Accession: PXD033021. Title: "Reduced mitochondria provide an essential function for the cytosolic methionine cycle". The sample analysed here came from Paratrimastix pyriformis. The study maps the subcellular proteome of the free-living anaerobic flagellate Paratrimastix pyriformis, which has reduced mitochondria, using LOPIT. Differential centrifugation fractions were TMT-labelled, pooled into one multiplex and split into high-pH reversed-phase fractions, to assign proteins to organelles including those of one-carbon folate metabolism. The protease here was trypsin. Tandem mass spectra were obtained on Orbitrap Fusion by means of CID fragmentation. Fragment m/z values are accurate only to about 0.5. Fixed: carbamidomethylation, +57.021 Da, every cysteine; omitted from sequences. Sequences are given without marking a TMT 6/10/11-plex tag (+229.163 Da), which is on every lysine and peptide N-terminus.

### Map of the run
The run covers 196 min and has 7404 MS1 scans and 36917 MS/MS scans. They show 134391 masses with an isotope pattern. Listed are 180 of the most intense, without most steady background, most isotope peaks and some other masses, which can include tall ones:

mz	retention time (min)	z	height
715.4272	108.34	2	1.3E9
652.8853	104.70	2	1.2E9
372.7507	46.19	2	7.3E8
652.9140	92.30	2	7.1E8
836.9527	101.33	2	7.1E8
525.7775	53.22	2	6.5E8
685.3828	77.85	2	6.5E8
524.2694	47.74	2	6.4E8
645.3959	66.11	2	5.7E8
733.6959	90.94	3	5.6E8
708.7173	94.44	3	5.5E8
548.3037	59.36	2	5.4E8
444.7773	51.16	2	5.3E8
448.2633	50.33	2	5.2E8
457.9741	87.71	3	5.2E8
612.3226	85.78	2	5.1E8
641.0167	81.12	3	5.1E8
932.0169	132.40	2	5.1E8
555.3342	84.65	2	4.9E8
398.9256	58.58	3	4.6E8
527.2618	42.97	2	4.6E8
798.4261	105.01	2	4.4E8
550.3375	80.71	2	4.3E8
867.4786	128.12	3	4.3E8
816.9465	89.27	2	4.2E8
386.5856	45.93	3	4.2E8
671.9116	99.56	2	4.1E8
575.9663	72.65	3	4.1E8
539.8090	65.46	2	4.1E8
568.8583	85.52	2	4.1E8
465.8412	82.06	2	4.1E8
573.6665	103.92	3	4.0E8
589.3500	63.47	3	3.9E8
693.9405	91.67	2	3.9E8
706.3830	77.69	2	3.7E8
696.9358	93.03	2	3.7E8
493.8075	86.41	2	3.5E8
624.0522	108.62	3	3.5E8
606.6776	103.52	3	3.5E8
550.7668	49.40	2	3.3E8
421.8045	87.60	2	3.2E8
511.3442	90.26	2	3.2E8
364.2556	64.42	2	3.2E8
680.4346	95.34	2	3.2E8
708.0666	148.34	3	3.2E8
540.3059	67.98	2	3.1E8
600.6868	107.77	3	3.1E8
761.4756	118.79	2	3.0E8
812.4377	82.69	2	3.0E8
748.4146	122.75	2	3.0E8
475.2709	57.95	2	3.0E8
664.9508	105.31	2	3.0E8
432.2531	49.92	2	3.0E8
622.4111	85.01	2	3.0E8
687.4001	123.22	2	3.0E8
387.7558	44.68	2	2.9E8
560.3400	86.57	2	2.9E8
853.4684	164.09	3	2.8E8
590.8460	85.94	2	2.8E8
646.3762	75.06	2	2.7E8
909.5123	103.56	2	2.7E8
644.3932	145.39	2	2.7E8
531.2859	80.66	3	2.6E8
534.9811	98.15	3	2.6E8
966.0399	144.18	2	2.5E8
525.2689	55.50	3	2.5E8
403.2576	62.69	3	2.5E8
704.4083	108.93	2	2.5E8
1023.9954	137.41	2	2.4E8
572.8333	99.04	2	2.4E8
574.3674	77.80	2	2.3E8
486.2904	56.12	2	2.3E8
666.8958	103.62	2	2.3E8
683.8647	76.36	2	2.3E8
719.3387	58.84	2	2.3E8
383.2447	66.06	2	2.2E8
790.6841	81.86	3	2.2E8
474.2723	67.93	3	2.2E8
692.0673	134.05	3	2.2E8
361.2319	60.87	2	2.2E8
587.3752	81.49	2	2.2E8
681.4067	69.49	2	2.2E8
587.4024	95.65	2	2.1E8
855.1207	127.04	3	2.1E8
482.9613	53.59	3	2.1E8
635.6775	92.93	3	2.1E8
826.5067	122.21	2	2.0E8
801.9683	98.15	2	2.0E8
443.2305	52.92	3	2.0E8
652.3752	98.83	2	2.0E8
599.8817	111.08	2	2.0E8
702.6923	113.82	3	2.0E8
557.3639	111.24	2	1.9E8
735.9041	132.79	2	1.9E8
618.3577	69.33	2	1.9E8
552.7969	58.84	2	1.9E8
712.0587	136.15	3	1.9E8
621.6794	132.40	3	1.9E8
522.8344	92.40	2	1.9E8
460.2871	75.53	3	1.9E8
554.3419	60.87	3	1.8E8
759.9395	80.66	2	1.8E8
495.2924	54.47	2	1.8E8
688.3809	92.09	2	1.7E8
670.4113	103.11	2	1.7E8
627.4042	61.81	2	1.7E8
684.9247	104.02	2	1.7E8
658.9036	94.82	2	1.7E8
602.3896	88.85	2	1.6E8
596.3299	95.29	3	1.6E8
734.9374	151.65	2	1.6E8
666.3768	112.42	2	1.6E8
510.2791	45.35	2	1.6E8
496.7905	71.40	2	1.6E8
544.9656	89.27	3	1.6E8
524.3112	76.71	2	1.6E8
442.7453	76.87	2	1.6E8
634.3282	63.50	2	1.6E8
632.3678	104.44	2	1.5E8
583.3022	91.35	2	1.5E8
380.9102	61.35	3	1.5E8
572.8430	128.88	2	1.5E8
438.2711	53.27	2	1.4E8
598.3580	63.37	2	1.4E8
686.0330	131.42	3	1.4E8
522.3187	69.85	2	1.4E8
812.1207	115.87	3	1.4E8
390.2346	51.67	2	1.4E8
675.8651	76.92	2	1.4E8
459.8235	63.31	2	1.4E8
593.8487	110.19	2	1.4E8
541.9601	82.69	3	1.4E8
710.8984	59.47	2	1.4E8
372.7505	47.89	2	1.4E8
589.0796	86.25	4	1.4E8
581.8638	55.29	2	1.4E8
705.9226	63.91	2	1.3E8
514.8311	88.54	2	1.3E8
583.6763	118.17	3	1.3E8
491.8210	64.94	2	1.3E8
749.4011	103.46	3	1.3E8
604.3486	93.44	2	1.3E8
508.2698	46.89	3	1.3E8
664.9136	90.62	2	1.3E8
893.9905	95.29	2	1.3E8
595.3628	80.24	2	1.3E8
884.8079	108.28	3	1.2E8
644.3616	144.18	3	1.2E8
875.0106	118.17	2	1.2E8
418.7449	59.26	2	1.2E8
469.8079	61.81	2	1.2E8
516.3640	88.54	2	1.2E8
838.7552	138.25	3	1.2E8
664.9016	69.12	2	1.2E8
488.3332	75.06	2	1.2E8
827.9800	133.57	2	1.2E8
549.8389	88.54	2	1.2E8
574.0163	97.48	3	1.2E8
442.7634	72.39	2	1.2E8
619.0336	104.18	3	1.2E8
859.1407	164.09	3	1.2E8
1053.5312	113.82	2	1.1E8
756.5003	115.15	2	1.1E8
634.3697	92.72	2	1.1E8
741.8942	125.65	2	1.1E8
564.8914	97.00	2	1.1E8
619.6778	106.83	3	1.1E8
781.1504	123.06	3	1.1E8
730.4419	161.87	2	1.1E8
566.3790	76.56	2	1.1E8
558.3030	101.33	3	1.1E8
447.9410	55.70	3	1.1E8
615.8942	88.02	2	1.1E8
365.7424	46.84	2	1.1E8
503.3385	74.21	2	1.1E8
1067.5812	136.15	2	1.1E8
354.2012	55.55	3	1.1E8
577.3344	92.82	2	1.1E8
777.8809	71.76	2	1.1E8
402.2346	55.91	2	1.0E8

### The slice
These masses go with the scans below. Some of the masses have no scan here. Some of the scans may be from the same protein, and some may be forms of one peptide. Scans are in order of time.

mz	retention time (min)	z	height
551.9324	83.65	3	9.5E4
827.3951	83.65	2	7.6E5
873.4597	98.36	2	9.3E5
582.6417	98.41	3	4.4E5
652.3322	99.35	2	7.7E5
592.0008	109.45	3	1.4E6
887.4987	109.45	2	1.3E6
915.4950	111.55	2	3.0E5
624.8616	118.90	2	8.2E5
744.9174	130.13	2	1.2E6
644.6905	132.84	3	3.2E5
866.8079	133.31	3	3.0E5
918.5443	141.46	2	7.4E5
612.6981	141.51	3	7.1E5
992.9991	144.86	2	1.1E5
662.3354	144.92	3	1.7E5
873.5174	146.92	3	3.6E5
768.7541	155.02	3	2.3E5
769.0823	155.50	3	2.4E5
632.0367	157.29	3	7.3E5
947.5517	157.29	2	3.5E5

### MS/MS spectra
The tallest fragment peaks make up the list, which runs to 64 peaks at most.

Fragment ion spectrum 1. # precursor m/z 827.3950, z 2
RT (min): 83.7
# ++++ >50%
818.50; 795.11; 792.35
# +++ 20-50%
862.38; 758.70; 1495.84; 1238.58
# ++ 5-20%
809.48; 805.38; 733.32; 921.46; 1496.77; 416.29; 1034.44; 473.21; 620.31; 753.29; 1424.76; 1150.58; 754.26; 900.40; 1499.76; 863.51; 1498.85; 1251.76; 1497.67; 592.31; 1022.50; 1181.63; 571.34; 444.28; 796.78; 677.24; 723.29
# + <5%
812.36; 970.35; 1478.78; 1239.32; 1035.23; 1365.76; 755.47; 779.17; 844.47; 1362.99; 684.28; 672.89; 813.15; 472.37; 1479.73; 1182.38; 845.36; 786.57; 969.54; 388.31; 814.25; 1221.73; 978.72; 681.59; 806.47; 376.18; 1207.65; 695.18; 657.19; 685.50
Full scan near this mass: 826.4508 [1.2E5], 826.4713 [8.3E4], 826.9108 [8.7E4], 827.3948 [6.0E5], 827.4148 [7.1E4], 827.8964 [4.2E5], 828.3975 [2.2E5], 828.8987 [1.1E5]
Match: WGFGDETQTNNR - 0.99
Peak identities: 388.31 [a1+], 416.29 [b1+], 473.21 [b2+], 592.31 [a3+], 620.31 [b3+], 677.24 [b4+], 733.32 [y6+], 792.35 [b5+], 818.50 [prec-H2O++], 844.47 [y7-H2O+], 862.38 [y7+], 863.51 [y7+ M+1], 921.46 [b6+], 1022.50 [b7+], 1034.44 [y9+], 1150.58 [b8+], 1181.63 [y10+], 1238.58 [y11+], 1365.76 [b10+]

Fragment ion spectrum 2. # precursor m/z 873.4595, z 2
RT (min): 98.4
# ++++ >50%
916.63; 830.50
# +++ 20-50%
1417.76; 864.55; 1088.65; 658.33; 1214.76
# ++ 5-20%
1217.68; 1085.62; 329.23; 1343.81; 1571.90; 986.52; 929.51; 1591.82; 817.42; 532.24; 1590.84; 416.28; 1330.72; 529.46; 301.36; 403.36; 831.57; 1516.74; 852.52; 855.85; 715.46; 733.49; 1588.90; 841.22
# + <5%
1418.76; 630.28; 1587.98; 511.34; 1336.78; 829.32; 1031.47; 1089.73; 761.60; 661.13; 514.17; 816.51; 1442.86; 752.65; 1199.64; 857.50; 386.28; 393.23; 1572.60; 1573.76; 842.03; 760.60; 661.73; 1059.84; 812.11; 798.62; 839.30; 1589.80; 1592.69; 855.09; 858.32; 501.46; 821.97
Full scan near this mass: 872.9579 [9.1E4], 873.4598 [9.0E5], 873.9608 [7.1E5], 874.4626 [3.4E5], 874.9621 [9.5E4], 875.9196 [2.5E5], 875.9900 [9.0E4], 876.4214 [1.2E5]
Match: VSLEGDVGVEEVER - 0.99
Peak identities: 301.36 [a1+], 329.23 [b1+], 386.28 [y3-NH3+], 403.36 [y3+], 416.28 [b2+], 501.46 [a3+], 511.34 [b3-H2O+], 529.46 [b3+], 532.24 [y4+], 658.33 [b4+], 715.46 [b5+], 760.60 [y6+], 817.42 [y7+], 830.50 [b6+], 831.57 [b6+ M+1], 864.55 [prec-H2O++], 916.63 [y8+], 929.51 [b7+], 986.52 [b8+], 1031.47 [y9+], 1085.62 [b9+], 1088.65 [y10+], 1089.73 [y10+ M+1], 1199.64 [y11-H2O+], 1214.76 [b10+], 1217.68 [y11+], 1330.72 [y12+], 1343.81 [b11+], 1417.76 [y13+], 1418.76 [y13+ M+1], 1442.86 [b12+], 1571.90 [b13+]

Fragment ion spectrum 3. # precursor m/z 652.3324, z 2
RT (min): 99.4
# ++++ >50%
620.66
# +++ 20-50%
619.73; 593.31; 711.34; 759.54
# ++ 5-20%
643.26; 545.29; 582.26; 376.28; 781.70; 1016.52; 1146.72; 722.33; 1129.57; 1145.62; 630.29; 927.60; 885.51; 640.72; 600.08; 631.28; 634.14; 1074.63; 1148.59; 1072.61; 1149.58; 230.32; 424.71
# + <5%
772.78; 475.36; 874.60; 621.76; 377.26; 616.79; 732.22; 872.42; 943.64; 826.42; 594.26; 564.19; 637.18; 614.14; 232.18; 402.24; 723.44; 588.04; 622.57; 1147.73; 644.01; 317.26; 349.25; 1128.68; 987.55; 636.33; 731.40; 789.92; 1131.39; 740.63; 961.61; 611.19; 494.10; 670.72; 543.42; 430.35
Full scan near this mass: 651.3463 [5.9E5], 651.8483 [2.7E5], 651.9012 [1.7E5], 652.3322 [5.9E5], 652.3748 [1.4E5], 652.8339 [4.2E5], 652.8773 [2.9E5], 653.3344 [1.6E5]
Match: FTDEYMLR - 0.99
Peak identities: 349.25 [a1+], 377.26 [b1+], 402.24 [y3-NH3+], 582.26 [y4+], 593.31 [b3+], 594.26 [b3+ M+1], 643.26 [prec-H2O++], 711.34 [y5+], 722.33 [b4+], 723.44 [b4+ M+1], 826.42 [y6+], 885.51 [b5+], 1016.52 [b6+], 1129.57 [b7+]

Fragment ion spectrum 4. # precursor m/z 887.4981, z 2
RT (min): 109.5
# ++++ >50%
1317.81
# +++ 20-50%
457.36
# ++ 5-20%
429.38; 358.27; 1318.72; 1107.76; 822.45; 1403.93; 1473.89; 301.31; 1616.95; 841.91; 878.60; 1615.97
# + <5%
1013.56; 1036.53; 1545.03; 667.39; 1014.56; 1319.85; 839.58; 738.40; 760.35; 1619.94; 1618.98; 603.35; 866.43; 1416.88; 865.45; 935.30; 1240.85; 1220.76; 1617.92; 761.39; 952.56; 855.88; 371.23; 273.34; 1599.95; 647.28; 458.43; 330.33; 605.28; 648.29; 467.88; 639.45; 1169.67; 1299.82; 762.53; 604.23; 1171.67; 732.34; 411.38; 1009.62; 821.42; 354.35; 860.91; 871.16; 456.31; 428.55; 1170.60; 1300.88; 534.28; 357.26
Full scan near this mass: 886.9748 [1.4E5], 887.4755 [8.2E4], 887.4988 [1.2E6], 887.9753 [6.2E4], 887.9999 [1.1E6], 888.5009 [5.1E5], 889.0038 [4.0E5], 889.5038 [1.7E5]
Match: AGVPIATIGCAYPVR - 0.99
Peak identities: 273.34 [a1+], 301.31 [b1+], 330.33 [a2+], 358.27 [b2+], 371.23 [y3+], 429.38 [a3+], 457.36 [b3+], 458.43 [b3+ M+1], 667.39 [b5+], 738.40 [b6+], 822.45 [y7+], 839.58 [b7+], 878.60 [prec-H2O++], 952.56 [b8+], 1036.53 [y9+], 1107.76 [y10+], 1169.67 [b10+], 1170.60 [b10+ M+1], 1220.76 [y11+], 1240.85 [b11+], 1317.81 [y12+], 1318.72 [y12+ M+1], 1403.93 [b12+], 1416.88 [y13+], 1473.89 [y14+], 1599.95 [b14+]

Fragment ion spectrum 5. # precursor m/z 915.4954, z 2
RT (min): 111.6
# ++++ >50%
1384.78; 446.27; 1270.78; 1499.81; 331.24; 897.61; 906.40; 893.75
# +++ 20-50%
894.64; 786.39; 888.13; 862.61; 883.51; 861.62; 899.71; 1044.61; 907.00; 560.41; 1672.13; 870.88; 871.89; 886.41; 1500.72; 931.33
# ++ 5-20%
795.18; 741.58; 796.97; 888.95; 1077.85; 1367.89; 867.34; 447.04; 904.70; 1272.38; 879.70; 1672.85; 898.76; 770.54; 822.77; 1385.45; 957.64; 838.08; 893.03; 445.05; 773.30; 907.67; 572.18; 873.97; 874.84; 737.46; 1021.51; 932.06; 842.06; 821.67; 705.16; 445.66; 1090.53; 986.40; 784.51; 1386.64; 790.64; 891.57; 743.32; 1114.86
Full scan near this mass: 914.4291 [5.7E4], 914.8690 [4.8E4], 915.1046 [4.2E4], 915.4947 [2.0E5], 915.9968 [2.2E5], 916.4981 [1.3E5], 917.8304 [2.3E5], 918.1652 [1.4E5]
Match: TDNPEISATLIDVGR - 0.99
Peak identities: 331.24 [y3+ or b1+], 446.27 [y4+ or b2+], 560.41 [b3+], 741.58 [y14-H2O++], 786.39 [b5+], 906.40 [prec-H2O++], 986.40 [b7+], 1044.61 [y10+], 1270.78 [y12+], 1384.78 [y13+], 1499.81 [y14+], 1500.72 [y14+ M+1]

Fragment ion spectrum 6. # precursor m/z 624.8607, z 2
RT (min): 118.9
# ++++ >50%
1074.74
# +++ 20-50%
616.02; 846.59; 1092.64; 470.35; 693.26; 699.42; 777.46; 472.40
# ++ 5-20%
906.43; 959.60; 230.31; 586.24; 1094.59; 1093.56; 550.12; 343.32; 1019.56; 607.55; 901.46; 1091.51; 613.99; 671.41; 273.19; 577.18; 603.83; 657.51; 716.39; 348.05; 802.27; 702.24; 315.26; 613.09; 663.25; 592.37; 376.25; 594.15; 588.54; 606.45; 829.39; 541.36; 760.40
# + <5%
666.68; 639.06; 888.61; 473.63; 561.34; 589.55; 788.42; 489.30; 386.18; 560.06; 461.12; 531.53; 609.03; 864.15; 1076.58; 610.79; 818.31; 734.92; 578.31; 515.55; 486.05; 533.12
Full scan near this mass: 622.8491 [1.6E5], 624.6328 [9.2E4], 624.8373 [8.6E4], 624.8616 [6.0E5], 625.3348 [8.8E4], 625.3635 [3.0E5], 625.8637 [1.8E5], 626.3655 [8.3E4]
Match: LENIFLDR - 0.99
Peak identities: 273.19 [y2-NH3+], 315.26 [a1+], 343.32 [b1+], 386.18 [y3-NH3+], 472.40 [b2+], 550.12 [y4+], 586.24 [b3+], 616.02 [prec-H2O++], 699.42 [b4+], 760.40 [y6-NH3+], 777.46 [y6+], 846.59 [b5+], 888.61 [y7-H2O+], 906.43 [y7+], 959.60 [b6+], 1074.74 [b7+]

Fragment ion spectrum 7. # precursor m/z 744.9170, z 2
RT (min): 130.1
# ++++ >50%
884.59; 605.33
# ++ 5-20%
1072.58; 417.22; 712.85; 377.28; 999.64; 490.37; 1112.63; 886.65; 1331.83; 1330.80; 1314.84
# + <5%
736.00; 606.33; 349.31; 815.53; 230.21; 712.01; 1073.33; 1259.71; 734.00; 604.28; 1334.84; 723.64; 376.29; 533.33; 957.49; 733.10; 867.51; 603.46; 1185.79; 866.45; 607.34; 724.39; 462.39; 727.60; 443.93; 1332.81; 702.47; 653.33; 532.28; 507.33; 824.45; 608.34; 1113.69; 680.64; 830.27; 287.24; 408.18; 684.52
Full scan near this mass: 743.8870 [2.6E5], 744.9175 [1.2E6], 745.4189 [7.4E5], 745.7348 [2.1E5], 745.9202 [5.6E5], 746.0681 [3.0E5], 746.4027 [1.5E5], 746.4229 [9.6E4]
Match: FIDPLAADLER - 0.99
Peak identities: 349.31 [a1+], 377.28 [b1+], 417.22 [y3+], 490.37 [b2+], 605.33 [b3+], 606.33 [b3+ M+1], 736.00 [prec-H2O++], 815.53 [b5+], 884.59 [y8+], 886.65 [b6+], 999.64 [y9+], 1072.58 [b8+], 1112.63 [y10+], 1113.69 [y10+ M+1], 1314.84 [b10+]

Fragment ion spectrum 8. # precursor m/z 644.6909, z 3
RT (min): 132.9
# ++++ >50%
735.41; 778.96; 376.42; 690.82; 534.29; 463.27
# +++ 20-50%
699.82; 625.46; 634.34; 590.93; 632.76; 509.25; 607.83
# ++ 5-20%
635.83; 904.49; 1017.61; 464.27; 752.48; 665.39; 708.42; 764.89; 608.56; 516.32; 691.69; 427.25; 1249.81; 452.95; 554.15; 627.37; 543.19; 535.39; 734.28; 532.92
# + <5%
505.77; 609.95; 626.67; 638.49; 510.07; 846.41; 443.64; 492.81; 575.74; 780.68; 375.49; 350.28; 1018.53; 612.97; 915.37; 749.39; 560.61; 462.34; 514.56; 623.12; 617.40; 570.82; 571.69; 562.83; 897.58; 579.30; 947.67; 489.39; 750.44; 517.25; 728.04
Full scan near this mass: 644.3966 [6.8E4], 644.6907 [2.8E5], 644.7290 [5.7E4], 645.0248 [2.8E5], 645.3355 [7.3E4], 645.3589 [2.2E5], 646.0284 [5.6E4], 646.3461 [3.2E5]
Match: DSLYPVIYSMASK - 0.99
Peak identities: 376.42 [y1+], 452.95 [b6++], 463.27 [y2+], 464.27 [y2+ M+1], 509.25 [b7++], 516.32 [y3-H2O+], 534.29 [y3+], 535.39 [y3+ M+1], 590.93 [b8++], 612.97 [y9++], 625.46 [b9-H2O++], 634.34 [b9++], 665.39 [y4+], 690.82 [b10-H2O++], 699.82 [b10++], 708.42 [b4+], 735.41 [b11++], 752.48 [y5+], 778.96 [b12++], 904.49 [b6+], 1017.61 [b7+], 1018.53 [b7+ M+1]

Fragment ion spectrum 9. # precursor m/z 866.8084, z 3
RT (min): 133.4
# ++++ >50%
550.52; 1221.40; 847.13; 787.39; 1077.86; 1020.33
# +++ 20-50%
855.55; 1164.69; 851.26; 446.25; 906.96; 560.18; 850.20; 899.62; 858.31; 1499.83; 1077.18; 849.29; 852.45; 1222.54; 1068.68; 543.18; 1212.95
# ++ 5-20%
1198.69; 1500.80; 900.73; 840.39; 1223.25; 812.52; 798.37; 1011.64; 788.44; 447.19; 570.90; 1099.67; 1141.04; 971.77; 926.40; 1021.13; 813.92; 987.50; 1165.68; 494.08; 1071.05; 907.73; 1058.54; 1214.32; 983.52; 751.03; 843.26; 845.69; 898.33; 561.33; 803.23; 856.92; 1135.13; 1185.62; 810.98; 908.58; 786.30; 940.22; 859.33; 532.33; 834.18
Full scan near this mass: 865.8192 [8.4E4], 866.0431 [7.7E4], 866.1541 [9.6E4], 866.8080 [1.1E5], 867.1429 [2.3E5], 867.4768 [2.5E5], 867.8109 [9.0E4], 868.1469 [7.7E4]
Match: TDNPEISATLIDVGRPFLSAPR - 0.90
Peak identities: 446.25 [b2+], 543.18 [y5+ or b3-NH3+], 550.52 [y10++], 560.18 [b3+], 561.33 [b3+ M+1], 786.30 [b5+], 787.39 [y7+], 788.44 [y7+ M+1], 899.62 [b6+], 900.73 [b6+ M+1], 906.96 [y17++ or b15++], 971.77 [y18++], 983.52 [y9-NH3+], 1020.33 [y19++], 1077.18 [y20++], 1099.67 [y10+], 1212.95 [b21++], 1499.83 [b12+], 1500.80 [b12+ M+1]

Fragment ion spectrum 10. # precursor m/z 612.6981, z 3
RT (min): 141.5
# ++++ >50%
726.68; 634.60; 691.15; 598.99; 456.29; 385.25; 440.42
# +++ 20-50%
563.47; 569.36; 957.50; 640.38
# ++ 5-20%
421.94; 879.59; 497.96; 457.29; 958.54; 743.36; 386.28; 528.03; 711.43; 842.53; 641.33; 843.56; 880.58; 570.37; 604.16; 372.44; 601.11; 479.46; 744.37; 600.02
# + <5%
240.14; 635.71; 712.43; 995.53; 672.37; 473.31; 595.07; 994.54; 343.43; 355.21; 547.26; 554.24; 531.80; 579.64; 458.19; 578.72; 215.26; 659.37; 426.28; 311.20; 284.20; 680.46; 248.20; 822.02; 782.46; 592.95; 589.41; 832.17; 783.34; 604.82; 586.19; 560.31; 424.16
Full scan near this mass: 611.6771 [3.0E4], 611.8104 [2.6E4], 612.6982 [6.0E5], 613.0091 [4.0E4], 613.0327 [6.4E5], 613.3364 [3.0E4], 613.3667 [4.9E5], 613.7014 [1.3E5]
Match: LLSEAVDPAAALAPIR - 0.99
Peak identities: 385.25 [y3+], 386.28 [y3+ M+1], 421.94 [b6++], 440.42 [y9++], 456.29 [y4+ or b2+], 497.96 [y10++], 528.03 [b8++], 547.26 [y11++], 563.47 [b9++], 569.36 [y5+], 570.37 [y5+ M+1], 598.99 [b10++], 634.60 [b11++], 640.38 [y6+], 641.33 [y6+ M+1], 672.37 [b4+], 691.15 [y14++ or b12++], 711.43 [y7+], 712.43 [y7+ M+1], 726.68 [b13++], 743.36 [b5+], 744.37 [b5+ M+1], 782.46 [y8+], 842.53 [b6+], 843.56 [b6+ M+1], 879.59 [y9+], 880.58 [y9+ M+1], 957.50 [b7+], 958.54 [b7+ M+1], 994.54 [y10+]

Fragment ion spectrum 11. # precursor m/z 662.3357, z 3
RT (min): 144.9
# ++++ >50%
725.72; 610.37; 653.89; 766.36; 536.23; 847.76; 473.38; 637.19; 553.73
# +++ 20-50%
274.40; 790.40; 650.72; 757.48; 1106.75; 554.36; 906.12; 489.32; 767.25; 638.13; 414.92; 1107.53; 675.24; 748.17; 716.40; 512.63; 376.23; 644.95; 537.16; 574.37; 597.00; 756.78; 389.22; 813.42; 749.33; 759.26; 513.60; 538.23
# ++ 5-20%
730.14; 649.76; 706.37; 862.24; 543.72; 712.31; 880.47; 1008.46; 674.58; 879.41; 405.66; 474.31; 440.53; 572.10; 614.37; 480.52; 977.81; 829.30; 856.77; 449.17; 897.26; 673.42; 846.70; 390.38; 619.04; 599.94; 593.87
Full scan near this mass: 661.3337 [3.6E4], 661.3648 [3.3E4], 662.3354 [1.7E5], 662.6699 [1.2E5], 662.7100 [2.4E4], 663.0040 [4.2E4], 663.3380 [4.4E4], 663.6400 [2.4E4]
Match: LWETSMELETFDVR - 0.99
Peak identities: 274.40 [y2+], 389.22 [y3+], 440.53 [y7++], 536.23 [y4+], 537.16 [y4+ M+1], 553.73 [b7++], 610.37 [b8++], 637.19 [y5+], 675.24 [b9++], 716.40 [b10-H2O++], 725.72 [b10++], 759.26 [b4+], 766.36 [y6+], 767.25 [y6+ M+1], 856.77 [b12++], 879.41 [y7+], 906.12 [b13++], 1008.46 [y8+]

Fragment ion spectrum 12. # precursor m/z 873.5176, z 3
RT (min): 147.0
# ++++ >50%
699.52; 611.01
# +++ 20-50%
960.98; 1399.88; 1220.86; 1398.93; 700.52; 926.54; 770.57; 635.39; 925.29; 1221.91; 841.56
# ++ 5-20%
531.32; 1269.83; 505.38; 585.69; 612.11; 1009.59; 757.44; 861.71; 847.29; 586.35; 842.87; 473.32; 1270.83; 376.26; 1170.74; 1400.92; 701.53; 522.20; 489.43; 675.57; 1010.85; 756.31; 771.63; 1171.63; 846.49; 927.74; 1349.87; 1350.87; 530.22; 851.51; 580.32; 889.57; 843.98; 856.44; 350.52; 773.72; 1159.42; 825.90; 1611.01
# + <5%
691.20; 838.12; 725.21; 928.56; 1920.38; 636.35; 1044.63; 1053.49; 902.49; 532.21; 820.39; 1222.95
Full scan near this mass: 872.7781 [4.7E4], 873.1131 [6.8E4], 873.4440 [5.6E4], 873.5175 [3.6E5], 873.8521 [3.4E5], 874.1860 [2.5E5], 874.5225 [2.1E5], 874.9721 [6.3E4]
Match: LSTPQLGPFVEPNPAAAPILK - 0.99
Peak identities: 350.52 [y4++], 376.26 [y1+], 489.43 [y2+], 505.38 [y8++], 531.32 [b3+], 532.21 [b3+ M+1], 611.01 [y10++], 635.39 [b10++], 675.57 [y11++], 699.52 [y4+], 700.52 [y4+ M+1], 725.21 [y12++], 770.57 [y5+], 771.63 [y5+ M+1], 838.12 [y14-H2O++], 841.56 [y6+], 847.29 [y14++], 851.51 [b6-H2O+], 889.57 [b15++], 925.29 [b16++], 926.54 [b7+], 927.74 [b7+ M+1], 960.98 [b17++], 1009.59 [y8+], 1044.63 [y18++], 1170.74 [b9+], 1171.63 [b9+ M+1], 1220.86 [y10+], 1221.91 [y10+ M+1], 1269.83 [b10+], 1270.83 [b10+ M+1], 1349.87 [y11+], 1350.87 [y11+ M+1], 1398.93 [b11+], 1399.88 [b11+ M+1]

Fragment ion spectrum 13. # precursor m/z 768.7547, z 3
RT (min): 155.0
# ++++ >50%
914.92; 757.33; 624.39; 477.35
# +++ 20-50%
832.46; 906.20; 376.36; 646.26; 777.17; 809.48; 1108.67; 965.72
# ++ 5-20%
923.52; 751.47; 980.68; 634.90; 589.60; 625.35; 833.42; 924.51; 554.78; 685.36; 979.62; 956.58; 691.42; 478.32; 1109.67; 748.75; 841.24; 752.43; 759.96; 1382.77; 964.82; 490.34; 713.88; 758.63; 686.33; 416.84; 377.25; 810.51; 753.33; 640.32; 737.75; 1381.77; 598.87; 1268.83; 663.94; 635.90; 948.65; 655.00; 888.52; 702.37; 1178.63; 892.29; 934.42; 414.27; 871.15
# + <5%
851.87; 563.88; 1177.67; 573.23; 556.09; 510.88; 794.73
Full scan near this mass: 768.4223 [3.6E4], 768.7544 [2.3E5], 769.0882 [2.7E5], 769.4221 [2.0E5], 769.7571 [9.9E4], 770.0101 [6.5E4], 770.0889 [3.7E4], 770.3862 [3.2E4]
Match: AIGTLFFECLNGQFTK - 0.99
Peak identities: 376.36 [y1+], 377.25 [y1+ M+1], 414.27 [b2+], 416.84 [b6++], 477.35 [y2+], 478.32 [y2+ M+1], 490.34 [b7++], 554.78 [b8++], 598.87 [y8++], 624.39 [y3+], 625.35 [y3+ M+1], 634.90 [b9++], 685.36 [b5+], 686.33 [b5+ M+1], 691.42 [b10++], 748.75 [b11++], 752.43 [y4+], 777.17 [b12++], 809.48 [y5+], 832.46 [b6+], 833.42 [b6+ M+1], 841.24 [b13++], 914.92 [b14++], 923.52 [y6+], 979.62 [b7+], 1108.67 [b8+], 1109.67 [b8+ M+1], 1178.63 [y8-H2O+], 1381.77 [b10+]

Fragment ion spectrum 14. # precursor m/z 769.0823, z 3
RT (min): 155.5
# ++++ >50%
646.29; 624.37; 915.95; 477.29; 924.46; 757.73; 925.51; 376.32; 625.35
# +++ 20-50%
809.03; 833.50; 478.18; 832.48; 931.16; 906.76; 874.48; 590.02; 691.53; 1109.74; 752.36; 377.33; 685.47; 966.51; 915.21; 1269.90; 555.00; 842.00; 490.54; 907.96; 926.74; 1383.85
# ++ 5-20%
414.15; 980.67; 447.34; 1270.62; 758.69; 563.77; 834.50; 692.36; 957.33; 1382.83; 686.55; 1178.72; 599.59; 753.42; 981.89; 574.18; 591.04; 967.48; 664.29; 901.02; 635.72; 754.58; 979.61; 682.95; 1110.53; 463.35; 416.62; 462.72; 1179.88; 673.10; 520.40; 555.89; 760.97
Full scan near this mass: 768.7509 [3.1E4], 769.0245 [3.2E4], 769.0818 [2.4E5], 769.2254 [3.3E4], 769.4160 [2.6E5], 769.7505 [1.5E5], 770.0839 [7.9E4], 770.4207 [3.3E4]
Compared with scan 13, the neutral mass is about 0.98 Da heavier. Shared peaks include that scan's b7+, b8++, b10++, b14++, y1+, y2+, y3+ and y4+.
Match: AIGTLFFECLN(deam)GQFTK - 0.95
Peak identities: 376.32 [y1+], 414.15 [b2+], 462.72 [y6++], 477.29 [y2+], 555.00 [b8++], 599.59 [y8++], 624.37 [y3+], 664.29 [y9++], 685.47 [b5+], 686.55 [b5+ M+1], 691.53 [b10++], 752.36 [y4+], 753.42 [y4+ M+1], 832.48 [b6+], 915.21 [b14++], 924.46 [y6+], 925.51 [y6+ M+1], 979.61 [b7+]

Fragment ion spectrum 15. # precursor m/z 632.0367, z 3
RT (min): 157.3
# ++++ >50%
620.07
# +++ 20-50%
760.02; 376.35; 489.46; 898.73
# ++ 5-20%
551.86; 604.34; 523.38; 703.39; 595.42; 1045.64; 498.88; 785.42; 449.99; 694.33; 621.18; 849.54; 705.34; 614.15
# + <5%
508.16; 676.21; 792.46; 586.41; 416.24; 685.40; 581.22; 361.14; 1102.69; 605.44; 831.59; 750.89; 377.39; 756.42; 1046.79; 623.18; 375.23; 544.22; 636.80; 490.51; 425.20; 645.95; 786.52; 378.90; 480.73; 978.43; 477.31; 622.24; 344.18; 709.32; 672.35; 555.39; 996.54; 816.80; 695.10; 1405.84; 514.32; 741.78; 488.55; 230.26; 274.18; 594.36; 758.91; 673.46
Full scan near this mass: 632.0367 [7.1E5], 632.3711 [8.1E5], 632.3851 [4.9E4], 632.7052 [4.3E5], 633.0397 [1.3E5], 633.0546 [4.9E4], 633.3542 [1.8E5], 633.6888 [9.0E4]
Match: VLDDILFGSTDLK - 0.99
Peak identities: 376.35 [y1+], 377.39 [y1+ M+1], 416.24 [y6-H2O++], 425.20 [y6++], 449.99 [b6++], 489.46 [y2+], 490.51 [y2+ M+1], 498.88 [y7++], 523.38 [b7++], 551.86 [b8++], 595.42 [b9++], 604.34 [y3+], 605.44 [y3+ M+1], 636.80 [b10-H2O++], 694.33 [b11-H2O++], 703.39 [b11++], 705.34 [y4+], 750.89 [b12-H2O++], 760.02 [b12++], 785.42 [b5+], 786.52 [b5+ M+1], 792.46 [y5+], 831.59 [y6-H2O+], 849.54 [y6+], 898.73 [b6+], 996.54 [y7+], 1045.64 [b7+], 1046.79 [b7+ M+1], 1102.69 [b8+], 1405.84 [b11+]

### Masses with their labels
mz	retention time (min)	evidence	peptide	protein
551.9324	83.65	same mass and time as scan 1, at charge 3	WGFGDETQTNNR	DNA double-strand break repair Rad50 ATPase (A0ABQ8UKV2)
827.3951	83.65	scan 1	WGFGDETQTNNR	DNA double-strand break repair Rad50 ATPase (A0ABQ8UKV2)
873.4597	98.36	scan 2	VSLEGDVGVEEVER	Pre-rRNA-processing protein TSR2 homolog (A0ABQ8UM76)
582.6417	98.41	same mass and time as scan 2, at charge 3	VSLEGDVGVEEVER	Pre-rRNA-processing protein TSR2 homolog (A0ABQ8UM76)
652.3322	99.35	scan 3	FTDEYMLR	DNA double-strand break repair Rad50 ATPase (A0ABQ8UKV2)
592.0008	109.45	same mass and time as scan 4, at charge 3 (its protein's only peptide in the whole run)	AGVPIATIGCAYPVR	Uncharacterized protein (A0ABQ8U4X2) (rests on one peptide)
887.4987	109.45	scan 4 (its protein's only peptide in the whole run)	AGVPIATIGCAYPVR	Uncharacterized protein (A0ABQ8U4X2) (rests on one peptide)
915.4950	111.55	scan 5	TDNPEISATLIDVGR	DNA double-strand break repair Rad50 ATPase (A0ABQ8UKV2)
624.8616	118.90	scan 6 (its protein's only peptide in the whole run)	LENIFLDR	Serine/Threonine kinase domain protein (A0ABQ8UHK3) (rests on one peptide)
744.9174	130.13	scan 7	FIDPLAADLER	DNA double-strand break repair Rad50 ATPase (A0ABQ8UKV2)
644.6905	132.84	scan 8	DSLYPVIYSMASK	DNA double-strand break repair Rad50 ATPase (A0ABQ8UKV2)
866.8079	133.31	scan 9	TDNPEISATLIDVGRPFLSAPR	DNA double-strand break repair Rad50 ATPase (A0ABQ8UKV2)
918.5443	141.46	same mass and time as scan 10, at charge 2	LLSEAVDPAAALAPIR	DNA double-strand break repair Rad50 ATPase (A0ABQ8UKV2)
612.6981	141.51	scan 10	LLSEAVDPAAALAPIR	DNA double-strand break repair Rad50 ATPase (A0ABQ8UKV2)
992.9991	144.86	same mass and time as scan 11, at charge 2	LWETSMELETFDVR	DNA double-strand break repair Rad50 ATPase (A0ABQ8UKV2)
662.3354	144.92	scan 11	LWETSMELETFDVR	DNA double-strand break repair Rad50 ATPase (A0ABQ8UKV2)
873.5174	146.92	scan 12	LSTPQLGPFVEPNPAAAPILK	RNA-binding protein msa1 (A0ABQ8UE46)
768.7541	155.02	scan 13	AIGTLFFECLNGQFTK	Pre-rRNA-processing protein TSR2 homolog (A0ABQ8UM76)
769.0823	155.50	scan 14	AIGTLFFECLN(deam)GQFTK	Pre-rRNA-processing protein TSR2 homolog (A0ABQ8UM76)
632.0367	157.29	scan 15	VLDDILFGSTDLK	DNA double-strand break repair Rad50 ATPase (A0ABQ8UKV2)
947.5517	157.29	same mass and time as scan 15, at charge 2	VLDDILFGSTDLK	DNA double-strand break repair Rad50 ATPase (A0ABQ8UKV2)

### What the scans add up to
- Scans 1, 3, 5, 7, 8, 9, 10, 11 and 15: 9 peptides of DNA double-strand break repair Rad50 ATPase (PAPYR_5885, A0ABQ8UKV2). These scans cover residues 3133-3145, 5079-5100, 5444-5454, 5705-5720, 6094-6106, 7385-7396, 7875-7882 and 9104-9117 of its 12595 residues.
- Scans 2, 13 and 14: 2 peptides of Pre-rRNA-processing protein TSR2 homolog (PAPYR_3690, A0ABQ8UM76). These scans cover residues 83-112 of its 228 residues.